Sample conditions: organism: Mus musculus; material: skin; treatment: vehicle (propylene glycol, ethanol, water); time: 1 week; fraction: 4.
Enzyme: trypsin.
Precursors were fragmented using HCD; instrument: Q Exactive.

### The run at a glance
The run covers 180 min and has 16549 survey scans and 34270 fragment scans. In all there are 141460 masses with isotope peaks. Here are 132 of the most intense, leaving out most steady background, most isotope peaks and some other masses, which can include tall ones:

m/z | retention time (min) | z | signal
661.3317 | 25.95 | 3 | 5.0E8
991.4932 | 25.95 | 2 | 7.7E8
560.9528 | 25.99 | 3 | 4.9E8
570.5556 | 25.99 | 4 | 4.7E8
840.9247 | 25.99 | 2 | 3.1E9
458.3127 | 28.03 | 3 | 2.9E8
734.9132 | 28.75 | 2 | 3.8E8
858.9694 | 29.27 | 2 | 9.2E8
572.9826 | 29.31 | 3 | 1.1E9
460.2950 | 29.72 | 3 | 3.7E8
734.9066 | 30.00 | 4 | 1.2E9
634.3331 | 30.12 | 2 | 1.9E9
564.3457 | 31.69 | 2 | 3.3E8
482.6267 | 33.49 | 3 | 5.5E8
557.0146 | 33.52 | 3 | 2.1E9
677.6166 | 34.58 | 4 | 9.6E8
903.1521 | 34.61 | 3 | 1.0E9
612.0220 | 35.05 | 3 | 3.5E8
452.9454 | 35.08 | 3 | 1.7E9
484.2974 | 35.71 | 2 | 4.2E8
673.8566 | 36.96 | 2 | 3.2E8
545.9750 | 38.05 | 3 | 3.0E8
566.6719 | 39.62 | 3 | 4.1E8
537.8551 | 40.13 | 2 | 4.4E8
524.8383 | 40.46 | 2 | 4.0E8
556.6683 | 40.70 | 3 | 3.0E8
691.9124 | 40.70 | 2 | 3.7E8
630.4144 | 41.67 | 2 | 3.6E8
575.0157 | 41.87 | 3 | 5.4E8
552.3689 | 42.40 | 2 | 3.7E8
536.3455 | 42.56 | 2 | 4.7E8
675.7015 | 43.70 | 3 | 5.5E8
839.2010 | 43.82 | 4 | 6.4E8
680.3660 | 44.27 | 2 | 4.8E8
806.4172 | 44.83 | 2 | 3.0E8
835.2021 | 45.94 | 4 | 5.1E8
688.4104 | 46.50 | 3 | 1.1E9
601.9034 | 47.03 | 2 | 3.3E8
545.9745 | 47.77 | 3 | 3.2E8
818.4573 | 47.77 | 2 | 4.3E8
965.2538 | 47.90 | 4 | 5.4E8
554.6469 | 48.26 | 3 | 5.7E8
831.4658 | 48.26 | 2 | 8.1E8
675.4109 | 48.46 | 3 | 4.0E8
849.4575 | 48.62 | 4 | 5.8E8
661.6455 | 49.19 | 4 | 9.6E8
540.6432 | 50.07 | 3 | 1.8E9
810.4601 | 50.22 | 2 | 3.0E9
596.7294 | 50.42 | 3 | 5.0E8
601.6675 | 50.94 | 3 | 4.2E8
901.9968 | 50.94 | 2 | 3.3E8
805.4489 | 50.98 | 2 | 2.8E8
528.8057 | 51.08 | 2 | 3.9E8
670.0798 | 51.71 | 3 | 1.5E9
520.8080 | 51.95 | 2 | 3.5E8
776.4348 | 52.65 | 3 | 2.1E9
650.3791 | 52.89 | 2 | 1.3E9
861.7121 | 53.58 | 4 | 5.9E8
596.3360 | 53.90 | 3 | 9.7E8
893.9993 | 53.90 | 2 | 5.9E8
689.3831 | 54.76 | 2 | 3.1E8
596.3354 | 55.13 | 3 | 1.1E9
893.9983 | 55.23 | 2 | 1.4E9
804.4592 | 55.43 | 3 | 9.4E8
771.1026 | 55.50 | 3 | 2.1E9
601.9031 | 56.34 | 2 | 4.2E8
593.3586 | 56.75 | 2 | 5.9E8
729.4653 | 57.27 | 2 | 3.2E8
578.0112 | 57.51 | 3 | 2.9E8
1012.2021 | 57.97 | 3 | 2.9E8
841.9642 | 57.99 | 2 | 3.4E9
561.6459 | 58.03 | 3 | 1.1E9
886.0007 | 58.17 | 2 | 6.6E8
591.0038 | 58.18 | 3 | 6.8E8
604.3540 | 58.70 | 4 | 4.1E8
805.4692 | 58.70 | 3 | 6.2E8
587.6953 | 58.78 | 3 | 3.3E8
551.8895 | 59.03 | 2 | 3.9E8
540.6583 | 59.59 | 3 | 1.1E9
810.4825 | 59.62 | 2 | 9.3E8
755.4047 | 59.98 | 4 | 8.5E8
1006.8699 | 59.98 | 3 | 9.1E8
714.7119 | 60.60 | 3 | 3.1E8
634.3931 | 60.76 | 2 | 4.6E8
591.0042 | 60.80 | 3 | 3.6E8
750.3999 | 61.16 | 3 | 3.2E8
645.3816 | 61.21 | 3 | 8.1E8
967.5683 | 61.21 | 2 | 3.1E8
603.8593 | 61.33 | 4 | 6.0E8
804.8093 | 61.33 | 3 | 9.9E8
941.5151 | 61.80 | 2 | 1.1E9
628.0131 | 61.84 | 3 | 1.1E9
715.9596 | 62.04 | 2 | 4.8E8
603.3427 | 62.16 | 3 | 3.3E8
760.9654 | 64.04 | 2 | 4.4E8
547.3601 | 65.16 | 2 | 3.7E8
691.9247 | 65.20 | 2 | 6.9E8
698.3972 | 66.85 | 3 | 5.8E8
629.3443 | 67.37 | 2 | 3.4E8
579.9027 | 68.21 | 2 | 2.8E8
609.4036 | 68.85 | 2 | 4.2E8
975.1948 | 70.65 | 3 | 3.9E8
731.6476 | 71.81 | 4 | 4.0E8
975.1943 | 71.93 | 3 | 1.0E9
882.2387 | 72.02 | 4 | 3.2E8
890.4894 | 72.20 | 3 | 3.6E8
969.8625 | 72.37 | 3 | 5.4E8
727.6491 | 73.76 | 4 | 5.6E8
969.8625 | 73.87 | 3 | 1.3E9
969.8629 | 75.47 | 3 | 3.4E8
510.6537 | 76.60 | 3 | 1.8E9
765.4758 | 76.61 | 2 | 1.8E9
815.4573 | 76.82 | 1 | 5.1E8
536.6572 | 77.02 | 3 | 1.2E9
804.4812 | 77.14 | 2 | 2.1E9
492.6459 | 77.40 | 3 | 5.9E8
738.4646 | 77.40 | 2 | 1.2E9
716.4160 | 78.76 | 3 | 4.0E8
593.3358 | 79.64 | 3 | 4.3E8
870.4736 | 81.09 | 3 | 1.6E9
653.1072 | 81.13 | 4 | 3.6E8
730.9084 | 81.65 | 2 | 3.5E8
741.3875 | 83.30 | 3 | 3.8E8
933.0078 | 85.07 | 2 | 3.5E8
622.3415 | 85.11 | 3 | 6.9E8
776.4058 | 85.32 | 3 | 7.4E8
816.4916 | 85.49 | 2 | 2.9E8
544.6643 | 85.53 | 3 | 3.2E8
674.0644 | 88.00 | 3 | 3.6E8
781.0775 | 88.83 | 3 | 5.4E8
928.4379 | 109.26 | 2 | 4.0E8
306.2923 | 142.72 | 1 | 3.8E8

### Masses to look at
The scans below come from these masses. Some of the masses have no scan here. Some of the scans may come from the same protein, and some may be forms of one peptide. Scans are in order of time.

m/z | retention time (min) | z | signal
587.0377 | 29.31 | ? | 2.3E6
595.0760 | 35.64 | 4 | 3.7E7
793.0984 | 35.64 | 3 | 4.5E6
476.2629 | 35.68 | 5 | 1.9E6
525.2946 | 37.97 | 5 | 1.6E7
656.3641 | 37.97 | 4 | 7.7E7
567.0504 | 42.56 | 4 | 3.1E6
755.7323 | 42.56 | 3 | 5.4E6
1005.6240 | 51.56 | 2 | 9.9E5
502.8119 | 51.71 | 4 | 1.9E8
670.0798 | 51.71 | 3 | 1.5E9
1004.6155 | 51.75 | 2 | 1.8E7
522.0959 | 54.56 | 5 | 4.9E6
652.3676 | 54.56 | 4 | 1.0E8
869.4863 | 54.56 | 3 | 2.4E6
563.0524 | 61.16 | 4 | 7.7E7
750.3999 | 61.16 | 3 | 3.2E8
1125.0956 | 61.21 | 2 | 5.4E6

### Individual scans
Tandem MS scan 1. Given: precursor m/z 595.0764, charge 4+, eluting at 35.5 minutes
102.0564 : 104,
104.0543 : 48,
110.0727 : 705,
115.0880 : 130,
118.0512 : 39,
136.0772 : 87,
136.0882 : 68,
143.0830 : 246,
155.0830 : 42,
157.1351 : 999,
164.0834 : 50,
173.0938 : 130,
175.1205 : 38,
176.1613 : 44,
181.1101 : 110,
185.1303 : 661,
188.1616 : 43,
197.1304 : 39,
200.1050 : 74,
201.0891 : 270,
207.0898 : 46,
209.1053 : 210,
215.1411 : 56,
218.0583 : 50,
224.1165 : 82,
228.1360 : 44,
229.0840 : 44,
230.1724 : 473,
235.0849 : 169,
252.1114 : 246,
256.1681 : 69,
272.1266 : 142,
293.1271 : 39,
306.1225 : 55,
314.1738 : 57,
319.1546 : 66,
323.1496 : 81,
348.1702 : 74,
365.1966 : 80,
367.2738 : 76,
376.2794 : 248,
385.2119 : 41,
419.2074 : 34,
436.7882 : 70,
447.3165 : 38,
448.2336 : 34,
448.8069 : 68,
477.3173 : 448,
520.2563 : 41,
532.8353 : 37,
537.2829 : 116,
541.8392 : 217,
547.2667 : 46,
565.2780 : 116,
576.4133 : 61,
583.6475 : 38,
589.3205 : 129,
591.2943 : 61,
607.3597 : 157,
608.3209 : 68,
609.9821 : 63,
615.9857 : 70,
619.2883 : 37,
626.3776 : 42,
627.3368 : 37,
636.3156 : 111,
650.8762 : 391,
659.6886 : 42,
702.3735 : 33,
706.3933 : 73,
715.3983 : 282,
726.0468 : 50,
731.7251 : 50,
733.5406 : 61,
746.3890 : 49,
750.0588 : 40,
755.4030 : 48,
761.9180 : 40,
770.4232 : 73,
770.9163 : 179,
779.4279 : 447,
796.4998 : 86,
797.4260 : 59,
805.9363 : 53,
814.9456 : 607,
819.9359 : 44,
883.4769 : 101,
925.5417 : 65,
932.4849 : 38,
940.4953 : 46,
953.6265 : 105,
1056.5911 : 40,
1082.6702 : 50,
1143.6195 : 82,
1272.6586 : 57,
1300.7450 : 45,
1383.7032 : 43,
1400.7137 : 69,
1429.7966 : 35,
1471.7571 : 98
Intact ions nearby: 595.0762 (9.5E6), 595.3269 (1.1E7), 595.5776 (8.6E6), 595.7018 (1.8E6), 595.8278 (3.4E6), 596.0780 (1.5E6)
Candidate: LAAELNHAQESMEGYK[+229.1629]K[+229.1629]
Match confidence: confident, 99%
From: Keratin, type II cuticular Hb6 (Krt86, P97861, Mus musculus) (or a close relative)
Fragment annotation:
- 376.2794: y1
- 733.5406: y2
- 367.2738: y2^2+
- 448.8069: y3^2+
- 953.6265: y4
- 477.3173: y4^2+
- 1082.6702: y5
- 541.8392: y5^2+
- 607.3597: y6^2+
- 1300.7450: y7
- 650.8762: y7^2+
- 1429.7966: y8
- 715.3983: y8^2+
- 779.4279: y9^2+
- 814.9456: y10^2+
- 883.4769: y11^2+
- 589.3205: y11^3+
- 940.4953: y12^2+
- 627.3368: y12^3+
- 731.7251: y15^3+
- 755.4030: y16^3+
- 185.1303: b2
- 256.1681: b3
- 385.2119: b4
- 532.8353: y5-H2O^2+
- 706.3933: y8-H2O^2+
- 770.4232: y9-H2O^2+
- 770.9163: y9-NH3^2+
- 805.9363: y10-H2O^2+
- 157.1351: a2
- 115.0880: internal AA-CO
- 143.0830: internal AA
- 173.0938: internal AE-CO
- 181.1101: internal HA-CO
- 200.1050: internal AQ
- 201.0891: internal AE
- 209.1053: internal HA
- 224.1165: internal NH-CO
- 228.1360: internal LN
- 252.1114: internal NH
- 272.1266: internal AAE
- 314.1738: internal AEL
- 323.1496: internal NHA
- 365.1966: internal LNH
- 102.0564: E immonium
- 104.0543: M immonium
- 110.0727: H immonium
- 136.0772: Y immonium
- 230.1724: intact tag

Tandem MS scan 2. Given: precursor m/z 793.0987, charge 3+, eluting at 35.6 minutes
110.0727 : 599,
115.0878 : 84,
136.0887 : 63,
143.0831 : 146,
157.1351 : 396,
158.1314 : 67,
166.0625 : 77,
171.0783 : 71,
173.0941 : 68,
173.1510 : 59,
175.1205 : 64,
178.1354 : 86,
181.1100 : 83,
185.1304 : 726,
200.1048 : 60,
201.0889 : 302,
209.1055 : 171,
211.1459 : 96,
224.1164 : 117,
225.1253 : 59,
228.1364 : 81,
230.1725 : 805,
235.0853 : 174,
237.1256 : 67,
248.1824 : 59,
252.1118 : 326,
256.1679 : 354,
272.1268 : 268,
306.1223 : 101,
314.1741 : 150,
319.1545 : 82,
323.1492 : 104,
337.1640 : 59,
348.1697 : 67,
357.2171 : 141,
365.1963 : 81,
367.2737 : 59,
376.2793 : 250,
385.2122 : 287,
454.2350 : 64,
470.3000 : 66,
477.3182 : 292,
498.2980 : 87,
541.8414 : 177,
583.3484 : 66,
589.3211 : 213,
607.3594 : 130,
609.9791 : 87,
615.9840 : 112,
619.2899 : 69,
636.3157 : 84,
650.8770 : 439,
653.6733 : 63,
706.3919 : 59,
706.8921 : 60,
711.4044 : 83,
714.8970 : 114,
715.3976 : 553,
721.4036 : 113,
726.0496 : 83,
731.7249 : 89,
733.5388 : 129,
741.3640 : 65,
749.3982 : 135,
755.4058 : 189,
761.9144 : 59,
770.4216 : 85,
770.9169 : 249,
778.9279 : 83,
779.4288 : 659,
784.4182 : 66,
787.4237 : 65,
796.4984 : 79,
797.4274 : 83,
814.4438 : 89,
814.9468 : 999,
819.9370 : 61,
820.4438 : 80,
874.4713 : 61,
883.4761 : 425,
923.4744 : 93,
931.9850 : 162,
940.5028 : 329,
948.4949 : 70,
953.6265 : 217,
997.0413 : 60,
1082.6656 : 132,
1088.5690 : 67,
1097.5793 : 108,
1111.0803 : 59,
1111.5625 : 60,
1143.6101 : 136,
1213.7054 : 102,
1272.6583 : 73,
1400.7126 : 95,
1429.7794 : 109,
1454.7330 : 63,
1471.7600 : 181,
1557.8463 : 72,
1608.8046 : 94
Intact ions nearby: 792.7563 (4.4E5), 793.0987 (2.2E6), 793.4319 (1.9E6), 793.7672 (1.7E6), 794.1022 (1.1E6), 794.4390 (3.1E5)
Same neutral mass as scan 1, in a different charge state and at about the same time. The peaks in common include scan 1's y8, y8^2+, y9^2+, y10^2+, y11^2+, y12^2+, y15^3+ and y16^3+.
Candidate: LAAELNHAQESMEGYK[+229.1629]K[+229.1629]
Match confidence: confident, 99%
From: Keratin, type II cuticular Hb6 (Krt86, P97861, Mus musculus) (or a close relative)
Fragment annotation:
- 376.2793: y1
- 733.5388: y2
- 367.2737: y2^2+
- 953.6265: y4
- 477.3182: y4^2+
- 1082.6656: y5
- 541.8414: y5^2+
- 1213.7054: y6
- 607.3594: y6^2+
- 650.8770: y7^2+
- 1429.7794: y8
- 715.3976: y8^2+
- 1557.8463: y9
- 779.4288: y9^2+
- 814.9468: y10^2+
- 883.4761: y11^2+
- 940.5028: y12^2+
- 997.0413: y13^2+
- 731.7249: y15^3+
- 755.4058: y16^3+
- 185.1304: b2
- 256.1679: b3
- 385.2122: b4
- 498.2980: b5
- 749.3982: b7
- 820.4438: b8
- 948.4949: b9
- 706.3919: y8-H2O^2+
- 706.8921: y8-NH3^2+
- 770.4216: y9-H2O^2+
- 770.9169: y9-NH3^2+
- 874.4713: y11-H2O^2+
- 931.9850: y12-NH3^2+
- 1088.5690: y15-NH3^2+
- 157.1351: a2
- 357.2171: a4
- 470.3000: a5
- 721.4036: a7
- 787.4237: precursor-NH3^3+
- 115.0878: internal AA-CO
- 143.0831: internal AA
- 173.0941: internal AE-CO
- 181.1100: internal HA-CO
- 200.1048: internal AQ
- 201.0889: internal AE
- 209.1055: internal HA
- 224.1164: internal NH-CO
- 228.1364: internal LN
- 252.1118: internal NH
- 272.1268: internal AAE
- 314.1741: internal AEL
- 323.1492: internal NHA
- 337.1640: internal HAQ
- 365.1963: internal LNH
- 110.0727: H immonium
- 230.1725: intact tag

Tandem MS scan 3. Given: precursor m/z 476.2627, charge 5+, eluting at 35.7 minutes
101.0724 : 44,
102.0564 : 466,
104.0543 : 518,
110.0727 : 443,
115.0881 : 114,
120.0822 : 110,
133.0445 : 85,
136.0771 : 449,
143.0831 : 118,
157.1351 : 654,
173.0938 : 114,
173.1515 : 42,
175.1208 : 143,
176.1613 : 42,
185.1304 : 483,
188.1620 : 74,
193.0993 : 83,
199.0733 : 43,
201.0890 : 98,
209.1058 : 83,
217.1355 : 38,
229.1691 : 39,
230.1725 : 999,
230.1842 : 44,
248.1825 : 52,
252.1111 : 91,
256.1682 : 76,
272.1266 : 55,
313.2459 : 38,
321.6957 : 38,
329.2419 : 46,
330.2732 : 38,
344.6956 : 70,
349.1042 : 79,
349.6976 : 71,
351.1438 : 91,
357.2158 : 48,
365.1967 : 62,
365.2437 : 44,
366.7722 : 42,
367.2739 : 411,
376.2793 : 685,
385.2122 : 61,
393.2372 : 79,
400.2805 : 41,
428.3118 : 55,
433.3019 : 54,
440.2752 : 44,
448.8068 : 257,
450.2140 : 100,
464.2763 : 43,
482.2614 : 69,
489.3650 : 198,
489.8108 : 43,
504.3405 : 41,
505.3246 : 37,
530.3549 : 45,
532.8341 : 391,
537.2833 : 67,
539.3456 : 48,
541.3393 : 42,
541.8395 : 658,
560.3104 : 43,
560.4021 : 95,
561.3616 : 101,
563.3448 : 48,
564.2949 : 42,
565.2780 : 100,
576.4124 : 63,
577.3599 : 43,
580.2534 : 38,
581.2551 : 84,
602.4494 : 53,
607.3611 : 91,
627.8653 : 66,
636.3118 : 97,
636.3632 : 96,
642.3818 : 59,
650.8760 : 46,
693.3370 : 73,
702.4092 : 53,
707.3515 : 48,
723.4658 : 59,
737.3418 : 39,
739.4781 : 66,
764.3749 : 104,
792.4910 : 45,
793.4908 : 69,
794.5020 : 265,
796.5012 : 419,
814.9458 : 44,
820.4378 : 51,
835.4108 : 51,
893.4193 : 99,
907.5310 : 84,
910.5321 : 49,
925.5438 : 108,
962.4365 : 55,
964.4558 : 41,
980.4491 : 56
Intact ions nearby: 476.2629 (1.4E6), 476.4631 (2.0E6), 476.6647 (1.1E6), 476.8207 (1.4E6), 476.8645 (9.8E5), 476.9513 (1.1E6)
Same neutral mass as scan 1, in a different charge state and at about the same time. The peaks in common include scan 1's b4, y1, y2^2+, y3^2+, y5^2+, y6^2+, y7^2+ and y10^2+.
Candidate: LAAELNHAQESMEGYK[+229.1629]K[+229.1629]
Match confidence: confident, 99%
From: Keratin, type II cuticular Hb6 (Krt86, P97861, Mus musculus) (or a close relative)
Fragment annotation:
- 376.2793: y1
- 367.2739: y2^2+
- 448.8068: y3^2+
- 541.8395: y5^2+
- 607.3611: y6^2+
- 650.8760: y7^2+
- 814.9458: y10^2+
- 185.1304: b2
- 256.1682: b3
- 385.2122: b4
- 820.4378: b8
- 532.8341: y5-H2O^2+
- 157.1351: a2
- 357.2158: a4
- 115.0881: internal AA-CO
- 143.0831: internal AA
- 173.0938: internal AE-CO
- 201.0890: internal AE
- 209.1058: internal HA
- 252.1111: internal NH
- 272.1266: internal AAE
- 365.1967: internal LNH
- 101.0724: Q immonium
- 102.0564: E immonium
- 104.0543: M immonium
- 110.0727: H immonium
- 136.0771: Y immonium
- 230.1725: intact tag

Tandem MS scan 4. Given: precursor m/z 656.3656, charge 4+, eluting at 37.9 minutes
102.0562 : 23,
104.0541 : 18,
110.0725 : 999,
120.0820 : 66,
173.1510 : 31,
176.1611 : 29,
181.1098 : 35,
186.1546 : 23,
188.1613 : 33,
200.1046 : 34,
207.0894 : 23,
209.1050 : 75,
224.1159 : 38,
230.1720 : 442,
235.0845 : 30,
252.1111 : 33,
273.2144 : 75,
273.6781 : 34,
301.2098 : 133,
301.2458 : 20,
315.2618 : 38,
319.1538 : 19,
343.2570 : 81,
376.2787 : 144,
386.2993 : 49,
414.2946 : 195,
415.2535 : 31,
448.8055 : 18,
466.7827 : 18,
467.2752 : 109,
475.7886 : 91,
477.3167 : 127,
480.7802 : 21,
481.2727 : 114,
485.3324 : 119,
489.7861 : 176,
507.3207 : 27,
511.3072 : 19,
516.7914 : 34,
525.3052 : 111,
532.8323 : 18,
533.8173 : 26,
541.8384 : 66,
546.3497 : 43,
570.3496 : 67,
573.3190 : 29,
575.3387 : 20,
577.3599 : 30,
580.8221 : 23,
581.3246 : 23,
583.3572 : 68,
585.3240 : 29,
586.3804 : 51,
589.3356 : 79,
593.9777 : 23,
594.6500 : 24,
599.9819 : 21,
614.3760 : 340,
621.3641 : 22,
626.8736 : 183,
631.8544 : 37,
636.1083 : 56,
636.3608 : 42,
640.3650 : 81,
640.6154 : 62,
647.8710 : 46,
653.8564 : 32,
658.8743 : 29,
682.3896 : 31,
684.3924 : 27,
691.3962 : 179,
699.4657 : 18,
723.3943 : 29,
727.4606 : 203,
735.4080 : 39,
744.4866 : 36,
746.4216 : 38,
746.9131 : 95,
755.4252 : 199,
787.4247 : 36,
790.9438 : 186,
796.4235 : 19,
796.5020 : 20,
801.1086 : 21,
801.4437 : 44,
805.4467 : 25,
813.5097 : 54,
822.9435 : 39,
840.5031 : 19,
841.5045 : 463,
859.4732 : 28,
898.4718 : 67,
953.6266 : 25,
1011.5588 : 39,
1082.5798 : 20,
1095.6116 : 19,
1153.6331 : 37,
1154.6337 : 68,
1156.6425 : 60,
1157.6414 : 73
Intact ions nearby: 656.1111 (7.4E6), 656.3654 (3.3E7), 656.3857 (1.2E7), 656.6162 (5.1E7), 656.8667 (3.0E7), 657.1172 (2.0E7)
Compared with scan 3, the neutral mass is about 245.16 Da heavier. The peaks in common include that scan's y1, y3^2+ and y5^2+.
Candidate: [+229.1629]-LAAELNHAQESM[+15.9949]EGYK[+229.1629]K[+229.1629]
Match confidence: confident, 99%
From: Keratin, type II cuticular Hb6 (Krt86, P97861, Mus musculus) (or a close relative)
Fragment annotation:
- 376.2787: y1
- 448.8055: y3^2+
- 953.6266: y4
- 477.3167: y4^2+
- 541.8384: y5^2+
- 658.8743: y7^2+
- 723.3943: y8^2+
- 787.4247: y9^2+
- 822.9435: y10^2+
- 594.6500: y11^3+
- 343.2570: b1
- 414.2946: b2
- 485.3324: b3
- 614.3760: b4
- 727.4606: b5
- 841.5045: b6
- 489.7861: b7^2+
- 525.3052: b8^2+
- 589.3356: b9^2+
- 653.8564: b10^2+
- 532.8323: y5-H2O^2+
- 626.8736: y7-CH4SO^2+
- 691.3962: y8-CH4SO^2+
- 755.4252: y9-CH4SO^2+
- 790.9438: y10-CH4SO^2+
- 480.7802: b7-H2O^2+
- 481.2727: b7-NH3^2+
- 516.7914: b8-NH3^2+
- 580.8221: b9-NH3^2+
- 315.2618: a1
- 386.2993: a2
- 586.3804: a4
- 699.4657: a5
- 813.5097: a6
- 640.3650: precursor-CH4SO^4+
- 181.1098: internal HA-CO
- 200.1046: internal AQ
- 209.1050: internal HA
- 224.1159: internal NH-CO
- 252.1111: internal NH
- 102.0562: E immonium
- 104.0541: M immonium
- 110.0725: H immonium
- 230.1720: intact tag
- 581.3246: b9-NH3^2+ isotope
- 640.6154: precursor-CH4SO^4+ isotope

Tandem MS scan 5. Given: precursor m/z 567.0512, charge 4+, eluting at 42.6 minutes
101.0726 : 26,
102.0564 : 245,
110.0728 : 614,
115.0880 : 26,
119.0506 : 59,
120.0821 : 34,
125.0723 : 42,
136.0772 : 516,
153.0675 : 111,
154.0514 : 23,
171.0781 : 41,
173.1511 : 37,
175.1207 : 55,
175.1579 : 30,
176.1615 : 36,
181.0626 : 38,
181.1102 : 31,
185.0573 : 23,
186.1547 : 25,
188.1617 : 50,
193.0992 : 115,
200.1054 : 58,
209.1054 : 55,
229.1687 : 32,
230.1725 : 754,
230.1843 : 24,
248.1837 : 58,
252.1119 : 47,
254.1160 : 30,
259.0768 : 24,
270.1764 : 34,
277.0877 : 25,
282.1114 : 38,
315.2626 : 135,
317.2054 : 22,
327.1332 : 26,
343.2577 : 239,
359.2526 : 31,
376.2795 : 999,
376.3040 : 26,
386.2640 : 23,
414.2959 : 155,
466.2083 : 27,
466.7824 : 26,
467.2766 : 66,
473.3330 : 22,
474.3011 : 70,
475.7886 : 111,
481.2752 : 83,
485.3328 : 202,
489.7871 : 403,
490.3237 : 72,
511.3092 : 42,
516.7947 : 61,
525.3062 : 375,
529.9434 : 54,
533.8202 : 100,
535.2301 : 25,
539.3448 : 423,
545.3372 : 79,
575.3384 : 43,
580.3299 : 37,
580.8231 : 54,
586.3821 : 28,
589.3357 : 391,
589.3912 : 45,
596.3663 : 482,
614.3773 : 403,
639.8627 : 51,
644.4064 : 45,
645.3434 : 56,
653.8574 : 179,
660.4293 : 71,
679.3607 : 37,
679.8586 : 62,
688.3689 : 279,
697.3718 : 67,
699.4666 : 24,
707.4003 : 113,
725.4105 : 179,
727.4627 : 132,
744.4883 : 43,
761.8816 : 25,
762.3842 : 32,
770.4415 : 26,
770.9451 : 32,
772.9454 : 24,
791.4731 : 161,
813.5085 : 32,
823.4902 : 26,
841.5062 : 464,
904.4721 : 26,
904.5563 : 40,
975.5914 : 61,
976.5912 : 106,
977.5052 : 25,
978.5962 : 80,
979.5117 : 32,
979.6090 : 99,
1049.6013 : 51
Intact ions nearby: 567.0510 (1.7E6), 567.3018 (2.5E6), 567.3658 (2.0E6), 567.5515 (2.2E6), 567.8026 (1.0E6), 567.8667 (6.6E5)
Relative to scan 4, the neutral mass is about 357.26 Da lighter. Recurring here: that scan's b4, b5, b6, b7^2+, b8^2+, b9^2+, b10^2+ and y1. Moved by the same mass, divided by the ion's charge: scan 4's y3^2+ to 270.1764 (y2^2+ here), y4 to 596.3663 (y3 here).
Candidate: [+229.1629]-LAAELNHAQESM[+15.9949]EGYK[+229.1629]
Match confidence: confident, 99%
From: Keratin, type II cuticular Hb6 (Krt86, P97861, Mus musculus) (or a close relative)
Fragment annotation:
- 376.2795: y1
- 539.3448: y2
- 270.1764: y2^2+
- 596.3663: y3
- 725.4105: y4
- 343.2577: b1
- 414.2959: b2
- 485.3328: b3
- 614.3773: b4
- 727.4627: b5
- 841.5062: b6
- 489.7871: b7^2+
- 1049.6013: b8
- 525.3062: b8^2+
- 589.3357: b9^2+
- 653.8574: b10^2+
- 697.3718: b11^2+
- 359.2526: y1-NH3
- 707.4003: y4-H2O
- 823.4902: b6-H2O
- 481.2752: b7-NH3^2+
- 516.7947: b8-NH3^2+
- 580.3299: b9-H2O^2+
- 580.8231: b9-NH3^2+
- 645.3434: b10-NH3^2+
- 688.3689: b11-H2O^2+
- 761.8816: b12-H2O^2+
- 762.3842: b12-NH3^2+
- 315.2626: a1
- 586.3821: a4
- 699.4666: a5
- 813.5085: a6
- 181.1102: internal HA-CO
- 200.1054: internal AQ
- 209.1054: internal HA
- 252.1119: internal NH
- 259.0768: internal M[+15.9949]E-H2O
- 277.0877: internal M[+15.9949]E
- 466.2083: internal HAQE
- 101.0726: Q immonium
- 102.0564: E immonium
- 110.0728: H immonium
- 136.0772: Y immonium
- 230.1725: intact tag

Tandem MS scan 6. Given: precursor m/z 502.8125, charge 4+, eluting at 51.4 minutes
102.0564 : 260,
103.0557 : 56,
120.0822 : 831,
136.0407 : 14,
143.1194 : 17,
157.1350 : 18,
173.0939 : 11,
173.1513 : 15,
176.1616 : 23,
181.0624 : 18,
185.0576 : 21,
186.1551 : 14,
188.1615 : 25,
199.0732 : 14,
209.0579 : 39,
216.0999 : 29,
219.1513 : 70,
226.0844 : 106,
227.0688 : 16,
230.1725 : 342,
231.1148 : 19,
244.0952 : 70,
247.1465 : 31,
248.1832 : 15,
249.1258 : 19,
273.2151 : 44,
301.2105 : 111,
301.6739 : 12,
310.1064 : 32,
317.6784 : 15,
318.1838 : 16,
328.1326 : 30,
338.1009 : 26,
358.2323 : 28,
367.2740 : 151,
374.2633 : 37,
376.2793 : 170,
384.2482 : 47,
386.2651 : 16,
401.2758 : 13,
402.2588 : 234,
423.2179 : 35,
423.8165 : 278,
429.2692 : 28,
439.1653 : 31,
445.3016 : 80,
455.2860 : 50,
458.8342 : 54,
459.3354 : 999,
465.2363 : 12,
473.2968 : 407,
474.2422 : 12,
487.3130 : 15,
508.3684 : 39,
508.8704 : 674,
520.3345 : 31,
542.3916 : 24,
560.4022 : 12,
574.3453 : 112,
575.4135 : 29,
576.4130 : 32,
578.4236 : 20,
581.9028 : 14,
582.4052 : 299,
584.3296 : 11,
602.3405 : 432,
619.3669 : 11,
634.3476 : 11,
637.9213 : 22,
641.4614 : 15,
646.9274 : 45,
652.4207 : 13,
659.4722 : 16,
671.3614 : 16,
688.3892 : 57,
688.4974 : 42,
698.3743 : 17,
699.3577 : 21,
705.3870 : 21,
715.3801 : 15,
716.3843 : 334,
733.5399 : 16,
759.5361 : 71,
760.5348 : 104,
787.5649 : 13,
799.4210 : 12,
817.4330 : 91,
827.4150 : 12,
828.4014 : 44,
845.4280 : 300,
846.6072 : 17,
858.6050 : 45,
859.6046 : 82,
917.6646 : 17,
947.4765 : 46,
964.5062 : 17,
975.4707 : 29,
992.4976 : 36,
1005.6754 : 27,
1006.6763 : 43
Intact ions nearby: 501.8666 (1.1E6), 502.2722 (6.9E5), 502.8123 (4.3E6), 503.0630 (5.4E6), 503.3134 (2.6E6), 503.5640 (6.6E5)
Candidate: [+229.1629]-ATAENEFVALK[+229.1629]K[+229.1629]
Match confidence: confident, 98%
From: Keratin, type II cuticular Hb6 (Krt86, P97861, Mus musculus) (or a close relative)
Fragment annotation:
- 376.2793: y1
- 733.5399: y2
- 367.2740: y2^2+
- 423.8165: y3^2+
- 917.6646: y4
- 459.3354: y4^2+
- 508.8704: y5^2+
- 582.4052: y6^2+
- 646.9274: y7^2+
- 301.2105: b1
- 402.2588: b2
- 473.2968: b3
- 602.3405: b4
- 716.3843: b5
- 845.4280: b6
- 992.4976: b7
- 637.9213: y7-H2O^2+
- 384.2482: b2-H2O
- 455.2860: b3-H2O
- 584.3296: b4-H2O
- 698.3743: b5-H2O
- 699.3577: b5-NH3
- 827.4150: b6-H2O
- 828.4014: b6-NH3
- 975.4707: b7-NH3
- 273.2151: a1
- 374.2633: a2
- 445.3016: a3
- 574.3453: a4
- 688.3892: a5
- 817.4330: a6
- 964.5062: a7
- 173.0939: internal TA
- 216.0999: internal EN-CO
- 219.1513: internal FV-CO
- 226.0844: internal EN-H2O
- 244.0952: internal EN
- 247.1465: internal FV
- 318.1838: internal FVA
- 542.3916: internal ALK[+229.1629]
- 641.4614: internal VALK[+229.1629]
- 102.0564: E immonium
- 120.0822: F immonium
- 230.1725: intact tag

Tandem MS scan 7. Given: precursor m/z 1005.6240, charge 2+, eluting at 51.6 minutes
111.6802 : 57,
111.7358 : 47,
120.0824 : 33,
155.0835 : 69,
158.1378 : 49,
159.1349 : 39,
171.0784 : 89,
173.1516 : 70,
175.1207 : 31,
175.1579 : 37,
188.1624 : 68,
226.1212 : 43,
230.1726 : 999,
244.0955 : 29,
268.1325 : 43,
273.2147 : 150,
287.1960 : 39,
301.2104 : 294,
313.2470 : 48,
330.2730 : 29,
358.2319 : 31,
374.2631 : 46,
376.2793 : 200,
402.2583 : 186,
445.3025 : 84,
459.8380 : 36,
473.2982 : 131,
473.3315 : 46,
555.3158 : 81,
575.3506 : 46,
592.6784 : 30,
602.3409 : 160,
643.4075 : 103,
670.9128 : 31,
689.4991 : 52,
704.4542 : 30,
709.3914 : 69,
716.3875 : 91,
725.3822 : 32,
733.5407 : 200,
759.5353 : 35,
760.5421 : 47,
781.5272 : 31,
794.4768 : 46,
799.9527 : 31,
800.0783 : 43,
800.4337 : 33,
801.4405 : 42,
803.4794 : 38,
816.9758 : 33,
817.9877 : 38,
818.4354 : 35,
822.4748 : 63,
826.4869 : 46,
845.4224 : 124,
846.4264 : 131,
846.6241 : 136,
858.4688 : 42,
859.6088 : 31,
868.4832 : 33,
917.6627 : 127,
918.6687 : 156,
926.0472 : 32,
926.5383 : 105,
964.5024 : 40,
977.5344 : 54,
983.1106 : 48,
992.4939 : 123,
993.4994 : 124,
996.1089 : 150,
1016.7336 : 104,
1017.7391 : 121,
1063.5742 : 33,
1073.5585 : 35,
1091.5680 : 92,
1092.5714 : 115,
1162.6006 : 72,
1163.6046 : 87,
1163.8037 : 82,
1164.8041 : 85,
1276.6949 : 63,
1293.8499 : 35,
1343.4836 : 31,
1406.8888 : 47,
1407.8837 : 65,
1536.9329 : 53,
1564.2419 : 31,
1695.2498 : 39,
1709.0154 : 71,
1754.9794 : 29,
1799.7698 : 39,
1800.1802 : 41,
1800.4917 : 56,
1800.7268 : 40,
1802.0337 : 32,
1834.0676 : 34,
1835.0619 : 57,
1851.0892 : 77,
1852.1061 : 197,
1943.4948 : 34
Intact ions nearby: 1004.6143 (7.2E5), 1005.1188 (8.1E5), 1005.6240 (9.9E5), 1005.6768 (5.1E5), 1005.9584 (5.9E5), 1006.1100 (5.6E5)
Candidate: [+229.1629]-ATAENEFVALK[+229.1629]K[+229.1629] as its M+2 isotope
Match confidence: confident, 98%
From: Keratin, type II cuticular Hb6 (Krt86, P97861, Mus musculus) (or a close relative)
Fragment annotation:
- 376.2793: y1
- 733.5407: y2
- 846.6241: y3
- 917.6627: y4
- 1016.7336: y5
- 1163.8037: y6
- 1406.8888: y8
- 301.2104: b1
- 402.2583: b2
- 473.2982: b3
- 602.3409: b4
- 716.3875: b5
- 845.4224: b6
- 992.4939: b7
- 1091.5680: b8
- 1162.6006: b9
- 816.9758: b11^2+
- 1073.5585: b8-H2O
- 273.2147: a1
- 374.2631: a2
- 445.3025: a3
- 964.5024: a7
- 1063.5742: a8
- 996.1089: precursor-NH3^2+
- 120.0824: F immonium
- 230.1726: intact tag
- 846.4264: b6 isotope
- 918.6687: y4 isotope
- 993.4994: b7 isotope
- 1017.7391: y5 isotope
- 1092.5714: b8 isotope
- 1163.6046: b9 isotope
- 1164.8041: y6 isotope
- 1407.8837: y8 isotope

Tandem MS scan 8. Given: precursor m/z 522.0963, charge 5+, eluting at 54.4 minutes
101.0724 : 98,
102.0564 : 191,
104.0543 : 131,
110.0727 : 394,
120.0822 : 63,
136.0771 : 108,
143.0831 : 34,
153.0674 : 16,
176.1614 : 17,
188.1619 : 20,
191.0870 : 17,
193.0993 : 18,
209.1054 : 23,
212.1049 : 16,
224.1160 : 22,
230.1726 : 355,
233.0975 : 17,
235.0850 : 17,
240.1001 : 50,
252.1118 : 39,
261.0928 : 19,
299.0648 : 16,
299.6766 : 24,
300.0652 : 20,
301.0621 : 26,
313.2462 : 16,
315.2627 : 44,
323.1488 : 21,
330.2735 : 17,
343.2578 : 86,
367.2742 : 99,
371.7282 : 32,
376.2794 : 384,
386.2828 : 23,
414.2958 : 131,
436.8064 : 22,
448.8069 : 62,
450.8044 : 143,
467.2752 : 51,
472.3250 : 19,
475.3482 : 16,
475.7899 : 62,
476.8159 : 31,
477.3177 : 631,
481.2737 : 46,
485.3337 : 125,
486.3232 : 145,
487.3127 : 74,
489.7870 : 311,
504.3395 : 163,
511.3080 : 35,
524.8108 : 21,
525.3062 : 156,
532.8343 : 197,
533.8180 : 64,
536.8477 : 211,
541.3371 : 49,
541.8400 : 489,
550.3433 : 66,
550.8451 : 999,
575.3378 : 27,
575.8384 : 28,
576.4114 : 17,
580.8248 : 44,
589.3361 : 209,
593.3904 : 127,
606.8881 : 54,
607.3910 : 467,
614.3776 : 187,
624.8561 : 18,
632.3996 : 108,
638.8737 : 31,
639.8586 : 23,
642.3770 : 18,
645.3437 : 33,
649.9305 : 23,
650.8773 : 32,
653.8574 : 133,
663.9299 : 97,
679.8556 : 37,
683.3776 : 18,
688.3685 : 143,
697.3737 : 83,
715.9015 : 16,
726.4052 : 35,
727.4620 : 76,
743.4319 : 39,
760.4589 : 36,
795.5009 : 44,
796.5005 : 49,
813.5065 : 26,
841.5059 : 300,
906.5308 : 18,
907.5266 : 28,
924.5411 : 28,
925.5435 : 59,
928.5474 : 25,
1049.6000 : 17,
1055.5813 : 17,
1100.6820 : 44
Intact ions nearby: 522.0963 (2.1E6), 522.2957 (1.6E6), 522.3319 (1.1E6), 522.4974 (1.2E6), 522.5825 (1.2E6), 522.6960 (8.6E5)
Against scan 3, this peptide measures about 229.17 Da heavier. Shared peaks include that scan's y1, y2^2+, y3^2+, y5^2+ and y7^2+. Moved by the same mass: scan 3's b2 to 414.2958, b3 to 485.3337, b4 to 614.3776, b8 to 1049.6000.
Candidate: [+229.1629]-LAAELNHAQESMEGYK[+229.1629]K[+229.1629]
Match confidence: confident, 99%
From: Keratin, type II cuticular Hb6 (Krt86, P97861, Mus musculus) (or a close relative)
Fragment annotation:
- 376.2794: y1
- 367.2742: y2^2+
- 448.8069: y3^2+
- 477.3177: y4^2+
- 541.8400: y5^2+
- 650.8773: y7^2+
- 343.2578: b1
- 414.2958: b2
- 485.3337: b3
- 614.3776: b4
- 727.4620: b5
- 841.5059: b6
- 489.7870: b7^2+
- 1049.6000: b8
- 525.3062: b8^2+
- 589.3361: b9^2+
- 653.8574: b10^2+
- 697.3737: b11^2+
- 532.8343: y5-H2O^2+
- 481.2737: b7-NH3^2+
- 580.8248: b9-NH3^2+
- 645.3437: b10-NH3^2+
- 688.3685: b11-H2O^2+
- 315.2627: a1
- 813.5065: a6
- 143.0831: internal AA
- 209.1054: internal HA
- 224.1160: internal NH-CO
- 233.0975: internal ME-CO
- 252.1118: internal NH
- 261.0928: internal ME
- 323.1488: internal NHA
- 101.0724: Q immonium
- 102.0564: E immonium
- 104.0543: M immonium
- 110.0727: H immonium
- 136.0771: Y immonium
- 230.1726: intact tag

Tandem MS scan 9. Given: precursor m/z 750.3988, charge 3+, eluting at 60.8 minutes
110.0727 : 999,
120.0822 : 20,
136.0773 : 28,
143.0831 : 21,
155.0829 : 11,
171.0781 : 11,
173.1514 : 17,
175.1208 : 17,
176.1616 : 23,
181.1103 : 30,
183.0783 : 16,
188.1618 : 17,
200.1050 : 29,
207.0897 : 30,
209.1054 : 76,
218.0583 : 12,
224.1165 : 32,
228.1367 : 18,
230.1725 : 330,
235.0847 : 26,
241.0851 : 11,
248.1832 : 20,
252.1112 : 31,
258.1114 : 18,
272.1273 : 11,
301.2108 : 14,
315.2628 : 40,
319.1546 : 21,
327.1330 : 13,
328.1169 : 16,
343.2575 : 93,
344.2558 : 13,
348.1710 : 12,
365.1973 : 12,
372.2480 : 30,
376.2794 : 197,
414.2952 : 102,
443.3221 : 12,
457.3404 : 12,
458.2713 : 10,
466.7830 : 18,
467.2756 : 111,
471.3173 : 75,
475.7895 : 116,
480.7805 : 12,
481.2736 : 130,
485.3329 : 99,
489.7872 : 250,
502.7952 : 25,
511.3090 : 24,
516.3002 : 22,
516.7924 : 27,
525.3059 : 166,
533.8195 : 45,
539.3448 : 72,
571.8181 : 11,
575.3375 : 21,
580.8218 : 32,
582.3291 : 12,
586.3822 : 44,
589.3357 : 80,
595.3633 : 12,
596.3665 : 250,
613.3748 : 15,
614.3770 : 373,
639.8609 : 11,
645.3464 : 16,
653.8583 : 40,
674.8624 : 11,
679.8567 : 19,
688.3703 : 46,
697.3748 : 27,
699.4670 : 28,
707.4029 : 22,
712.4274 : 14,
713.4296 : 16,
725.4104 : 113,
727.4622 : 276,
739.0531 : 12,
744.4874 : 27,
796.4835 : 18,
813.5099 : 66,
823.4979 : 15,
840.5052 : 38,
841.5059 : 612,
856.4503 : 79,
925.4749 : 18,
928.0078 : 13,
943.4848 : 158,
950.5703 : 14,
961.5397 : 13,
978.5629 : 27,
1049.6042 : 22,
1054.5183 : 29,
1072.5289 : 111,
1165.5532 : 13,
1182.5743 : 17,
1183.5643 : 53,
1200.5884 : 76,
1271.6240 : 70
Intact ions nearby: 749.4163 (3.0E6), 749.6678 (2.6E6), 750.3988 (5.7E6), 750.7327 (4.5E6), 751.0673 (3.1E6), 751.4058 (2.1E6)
Against scan 5, the neutral mass is about 16.00 Da lighter. Recurring here: that scan's b8^2+, b9^2+, b10^2+, b11^2+, y1, y2, y3 and y4.
Candidate: [+229.1629]-LAAELNHAQESMEGYK[+229.1629]
Match confidence: confident, 99%
From: Keratin, type II cuticular Hb6 (Krt86, P97861, Mus musculus) (or a close relative)
Fragment annotation:
- 376.2794: y1
- 539.3448: y2
- 596.3665: y3
- 725.4104: y4
- 856.4503: y5
- 943.4848: y6
- 1072.5289: y7
- 1200.5884: y8
- 1271.6240: y9
- 343.2575: b1
- 414.2952: b2
- 485.3329: b3
- 614.3770: b4
- 727.4622: b5
- 841.5059: b6
- 978.5629: b7
- 489.7872: b7^2+
- 1049.6042: b8
- 525.3059: b8^2+
- 589.3357: b9^2+
- 653.8583: b10^2+
- 697.3748: b11^2+
- 707.4029: y4-H2O
- 925.4749: y6-H2O
- 1054.5183: y7-H2O
- 1182.5743: y8-H2O
- 1183.5643: y8-NH3
- 823.4979: b6-H2O
- 961.5397: b7-NH3
- 480.7805: b7-H2O^2+
- 481.2736: b7-NH3^2+
- 516.3002: b8-H2O^2+
- 516.7924: b8-NH3^2+
- 580.8218: b9-NH3^2+
- 645.3464: b10-NH3^2+
- 688.3703: b11-H2O^2+
- 315.2628: a1
- 457.3404: a3
- 586.3822: a4
- 699.4670: a5
- 813.5099: a6
- 950.5703: a7
- 143.0831: internal AA
- 181.1103: internal HA-CO
- 200.1050: internal AQ
- 209.1054: internal HA
- 224.1165: internal NH-CO
- 228.1367: internal LN
- 252.1112: internal NH
- 258.1114: internal QE
- 272.1273: internal AAE
- 365.1973: internal LNH
- 110.0727: H immonium
- 136.0773: Y immonium
- 230.1725: intact tag

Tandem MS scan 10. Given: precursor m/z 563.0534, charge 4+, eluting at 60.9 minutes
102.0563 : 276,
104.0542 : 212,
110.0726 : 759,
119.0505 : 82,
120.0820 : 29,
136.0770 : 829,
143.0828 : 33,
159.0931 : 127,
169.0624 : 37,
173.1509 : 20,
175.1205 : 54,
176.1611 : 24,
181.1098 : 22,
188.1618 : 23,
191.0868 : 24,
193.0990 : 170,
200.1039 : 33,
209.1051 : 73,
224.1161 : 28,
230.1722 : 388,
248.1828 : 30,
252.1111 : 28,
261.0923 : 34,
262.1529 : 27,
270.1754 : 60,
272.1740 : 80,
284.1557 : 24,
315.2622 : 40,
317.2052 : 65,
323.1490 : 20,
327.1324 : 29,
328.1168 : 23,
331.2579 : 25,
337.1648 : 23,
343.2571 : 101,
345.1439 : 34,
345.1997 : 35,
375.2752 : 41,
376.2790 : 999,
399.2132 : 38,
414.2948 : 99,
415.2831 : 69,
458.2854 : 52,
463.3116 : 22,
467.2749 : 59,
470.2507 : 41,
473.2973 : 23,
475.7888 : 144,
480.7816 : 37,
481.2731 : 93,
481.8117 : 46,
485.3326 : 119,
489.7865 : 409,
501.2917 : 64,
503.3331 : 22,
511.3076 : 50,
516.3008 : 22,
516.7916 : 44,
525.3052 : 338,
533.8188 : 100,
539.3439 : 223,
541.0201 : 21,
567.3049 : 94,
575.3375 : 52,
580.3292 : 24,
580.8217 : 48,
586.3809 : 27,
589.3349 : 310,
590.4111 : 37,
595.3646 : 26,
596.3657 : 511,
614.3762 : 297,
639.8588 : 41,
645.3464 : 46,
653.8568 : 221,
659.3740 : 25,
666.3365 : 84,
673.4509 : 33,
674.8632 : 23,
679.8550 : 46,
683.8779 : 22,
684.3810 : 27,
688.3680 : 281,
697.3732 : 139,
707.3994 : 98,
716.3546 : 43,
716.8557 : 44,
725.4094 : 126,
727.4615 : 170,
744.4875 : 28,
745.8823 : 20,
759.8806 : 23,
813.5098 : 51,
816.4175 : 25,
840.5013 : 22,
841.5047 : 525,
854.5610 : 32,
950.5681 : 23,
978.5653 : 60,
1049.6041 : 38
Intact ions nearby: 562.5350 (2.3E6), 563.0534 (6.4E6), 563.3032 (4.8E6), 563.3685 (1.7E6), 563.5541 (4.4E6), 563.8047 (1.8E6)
Same neutral mass as scan 9, in a different charge state and at about the same time. Recurring here: that scan's b8^2+, b9^2+, b10^2+, b11^2+, y1, y2, y3 and y4.
Candidate: [+229.1629]-LAAELNHAQESMEGYK[+229.1629]
Match confidence: confident, 99%
From: Keratin, type II cuticular Hb6 (Krt86, P97861, Mus musculus) (or a close relative)
Fragment annotation:
- 376.2790: y1
- 539.3439: y2
- 270.1754: y2^2+
- 596.3657: y3
- 725.4094: y4
- 343.2571: b1
- 414.2948: b2
- 485.3326: b3
- 614.3762: b4
- 727.4615: b5
- 841.5047: b6
- 978.5653: b7
- 489.7865: b7^2+
- 1049.6041: b8
- 525.3052: b8^2+
- 589.3349: b9^2+
- 653.8568: b10^2+
- 697.3732: b11^2+
- 707.3994: y4-H2O
- 480.7816: b7-H2O^2+
- 481.2731: b7-NH3^2+
- 516.3008: b8-H2O^2+
- 516.7916: b8-NH3^2+
- 580.3292: b9-H2O^2+
- 580.8217: b9-NH3^2+
- 645.3464: b10-NH3^2+
- 688.3680: b11-H2O^2+
- 315.2622: a1
- 586.3809: a4
- 813.5098: a6
- 950.5681: a7
- 143.0828: internal AA
- 181.1098: internal HA-CO
- 200.1039: internal AQ
- 209.1051: internal HA
- 224.1161: internal NH-CO
- 252.1111: internal NH
- 261.0923: internal ME
- 323.1490: internal NHA
- 327.1324: internal QES-H2O
- 337.1648: internal HAQ
- 345.1439: internal QES
- 102.0563: E immonium
- 104.0542: M immonium
- 110.0726: H immonium
- 136.0770: Y immonium
- 230.1722: intact tag

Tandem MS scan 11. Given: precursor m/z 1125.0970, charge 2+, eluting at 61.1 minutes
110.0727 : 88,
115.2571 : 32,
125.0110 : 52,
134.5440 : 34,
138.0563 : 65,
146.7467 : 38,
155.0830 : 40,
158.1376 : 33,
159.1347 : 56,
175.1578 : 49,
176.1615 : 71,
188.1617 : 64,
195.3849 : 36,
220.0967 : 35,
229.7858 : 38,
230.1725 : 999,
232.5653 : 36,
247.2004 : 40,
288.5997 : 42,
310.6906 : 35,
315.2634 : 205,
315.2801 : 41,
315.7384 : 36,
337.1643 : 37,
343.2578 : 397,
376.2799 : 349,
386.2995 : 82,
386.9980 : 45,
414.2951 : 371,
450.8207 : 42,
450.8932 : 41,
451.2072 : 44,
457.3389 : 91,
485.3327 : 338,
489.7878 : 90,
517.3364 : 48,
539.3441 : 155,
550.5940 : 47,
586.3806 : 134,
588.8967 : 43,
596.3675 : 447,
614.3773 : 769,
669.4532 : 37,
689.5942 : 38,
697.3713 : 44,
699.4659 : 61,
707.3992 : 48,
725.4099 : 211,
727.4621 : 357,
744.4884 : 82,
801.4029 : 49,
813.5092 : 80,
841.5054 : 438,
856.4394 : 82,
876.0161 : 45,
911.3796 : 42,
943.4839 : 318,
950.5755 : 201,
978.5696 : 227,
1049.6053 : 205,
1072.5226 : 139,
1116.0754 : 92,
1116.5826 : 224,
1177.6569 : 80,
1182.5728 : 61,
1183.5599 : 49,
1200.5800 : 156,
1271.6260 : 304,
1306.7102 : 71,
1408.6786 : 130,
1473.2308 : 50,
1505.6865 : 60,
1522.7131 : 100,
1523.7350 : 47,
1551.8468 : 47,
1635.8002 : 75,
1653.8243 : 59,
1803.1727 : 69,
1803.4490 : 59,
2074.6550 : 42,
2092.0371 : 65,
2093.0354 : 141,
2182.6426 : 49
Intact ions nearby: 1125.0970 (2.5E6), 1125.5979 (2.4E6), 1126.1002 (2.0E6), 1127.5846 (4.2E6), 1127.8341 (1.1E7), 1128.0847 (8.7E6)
Same neutral mass as scan 9, in a different charge state and at about the same time. Shared peaks include scan 9's y2, y3, y4, y5, y6, y7, y8 and y9.
Candidate: [+229.1629]-LAAELNHAQESMEGYK[+229.1629]
Match confidence: confident, 99%
From: Keratin, type II cuticular Hb6 (Krt86, P97861, Mus musculus) (or a close relative)
Fragment annotation:
- 376.2799: y1
- 539.3441: y2
- 596.3675: y3
- 725.4099: y4
- 856.4394: y5
- 943.4839: y6
- 1072.5226: y7
- 1200.5800: y8
- 1271.6260: y9
- 1408.6786: y10
- 1522.7131: y11
- 1635.8002: y12
- 343.2578: b1
- 414.2951: b2
- 485.3327: b3
- 614.3773: b4
- 727.4621: b5
- 841.5054: b6
- 978.5696: b7
- 1049.6053: b8
- 1177.6569: b9
- 1306.7102: b10
- 697.3713: b11^2+
- 1653.8243: b13
- 707.3992: y4-H2O
- 1182.5728: y8-H2O
- 1183.5599: y8-NH3
- 1505.6865: y11-NH3
- 315.2634: a1
- 386.2995: a2
- 457.3389: a3
- 586.3806: a4
- 699.4659: a5
- 813.5092: a6
- 950.5755: a7
- 1116.0754: precursor-H2O^2+
- 1116.5826: precursor-NH3^2+
- 337.1643: internal HAQ
- 451.2072: internal NHAQ
- 110.0727: H immonium
- 230.1725: intact tag

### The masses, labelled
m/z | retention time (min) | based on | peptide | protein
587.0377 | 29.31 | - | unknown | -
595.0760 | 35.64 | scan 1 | LAAELNHAQESMEGYK[+229.1629]K[+229.1629] | Krt86 (or a close relative)
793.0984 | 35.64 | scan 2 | LAAELNHAQESMEGYK[+229.1629]K[+229.1629] | Krt86 (or a close relative)
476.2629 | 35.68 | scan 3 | LAAELNHAQESMEGYK[+229.1629]K[+229.1629] | Krt86 (or a close relative)
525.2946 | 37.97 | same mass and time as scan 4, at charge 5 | [+229.1629]-LAAELNHAQESM[+15.9949]EGYK[+229.1629]K[+229.1629] | Krt86 (or a close relative)
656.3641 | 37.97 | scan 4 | [+229.1629]-LAAELNHAQESM[+15.9949]EGYK[+229.1629]K[+229.1629] | Krt86 (or a close relative)
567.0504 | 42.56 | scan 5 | [+229.1629]-LAAELNHAQESM[+15.9949]EGYK[+229.1629] | Krt86 (or a close relative)
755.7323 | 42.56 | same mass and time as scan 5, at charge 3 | [+229.1629]-LAAELNHAQESM[+15.9949]EGYK[+229.1629] | Krt86 (or a close relative)
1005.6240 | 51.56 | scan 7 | [+229.1629]-ATAENEFVALK[+229.1629]K[+229.1629] as its M+2 isotope | Krt86 (or a close relative)
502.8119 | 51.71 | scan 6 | [+229.1629]-ATAENEFVALK[+229.1629]K[+229.1629] | Krt86 (or a close relative)
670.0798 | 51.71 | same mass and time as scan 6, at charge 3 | [+229.1629]-ATAENEFVALK[+229.1629]K[+229.1629] | Krt86 (or a close relative)
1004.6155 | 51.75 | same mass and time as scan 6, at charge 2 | [+229.1629]-ATAENEFVALK[+229.1629]K[+229.1629] | Krt86 (or a close relative)
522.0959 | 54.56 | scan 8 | [+229.1629]-LAAELNHAQESMEGYK[+229.1629]K[+229.1629] | Krt86 (or a close relative)
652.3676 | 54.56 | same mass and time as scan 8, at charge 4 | [+229.1629]-LAAELNHAQESMEGYK[+229.1629]K[+229.1629] | Krt86 (or a close relative)
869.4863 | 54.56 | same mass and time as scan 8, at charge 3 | [+229.1629]-LAAELNHAQESMEGYK[+229.1629]K[+229.1629] | Krt86 (or a close relative)
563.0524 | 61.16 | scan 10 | [+229.1629]-LAAELNHAQESMEGYK[+229.1629] | Krt86 (or a close relative)
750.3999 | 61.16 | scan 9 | [+229.1629]-LAAELNHAQESMEGYK[+229.1629] | Krt86 (or a close relative)
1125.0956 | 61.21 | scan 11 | [+229.1629]-LAAELNHAQESMEGYK[+229.1629] | Krt86 (or a close relative)

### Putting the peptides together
- Scans 1, 2, 3, 4, 5, 6, 7, 8, 9, 10 and 11: 3 peptides of Keratin, type II cuticular Hb6 (Krt86, P97861, Mus musculus). These scans cover residues 176-192 and 202-213 of its 486 residues. Each could also come from a close relative.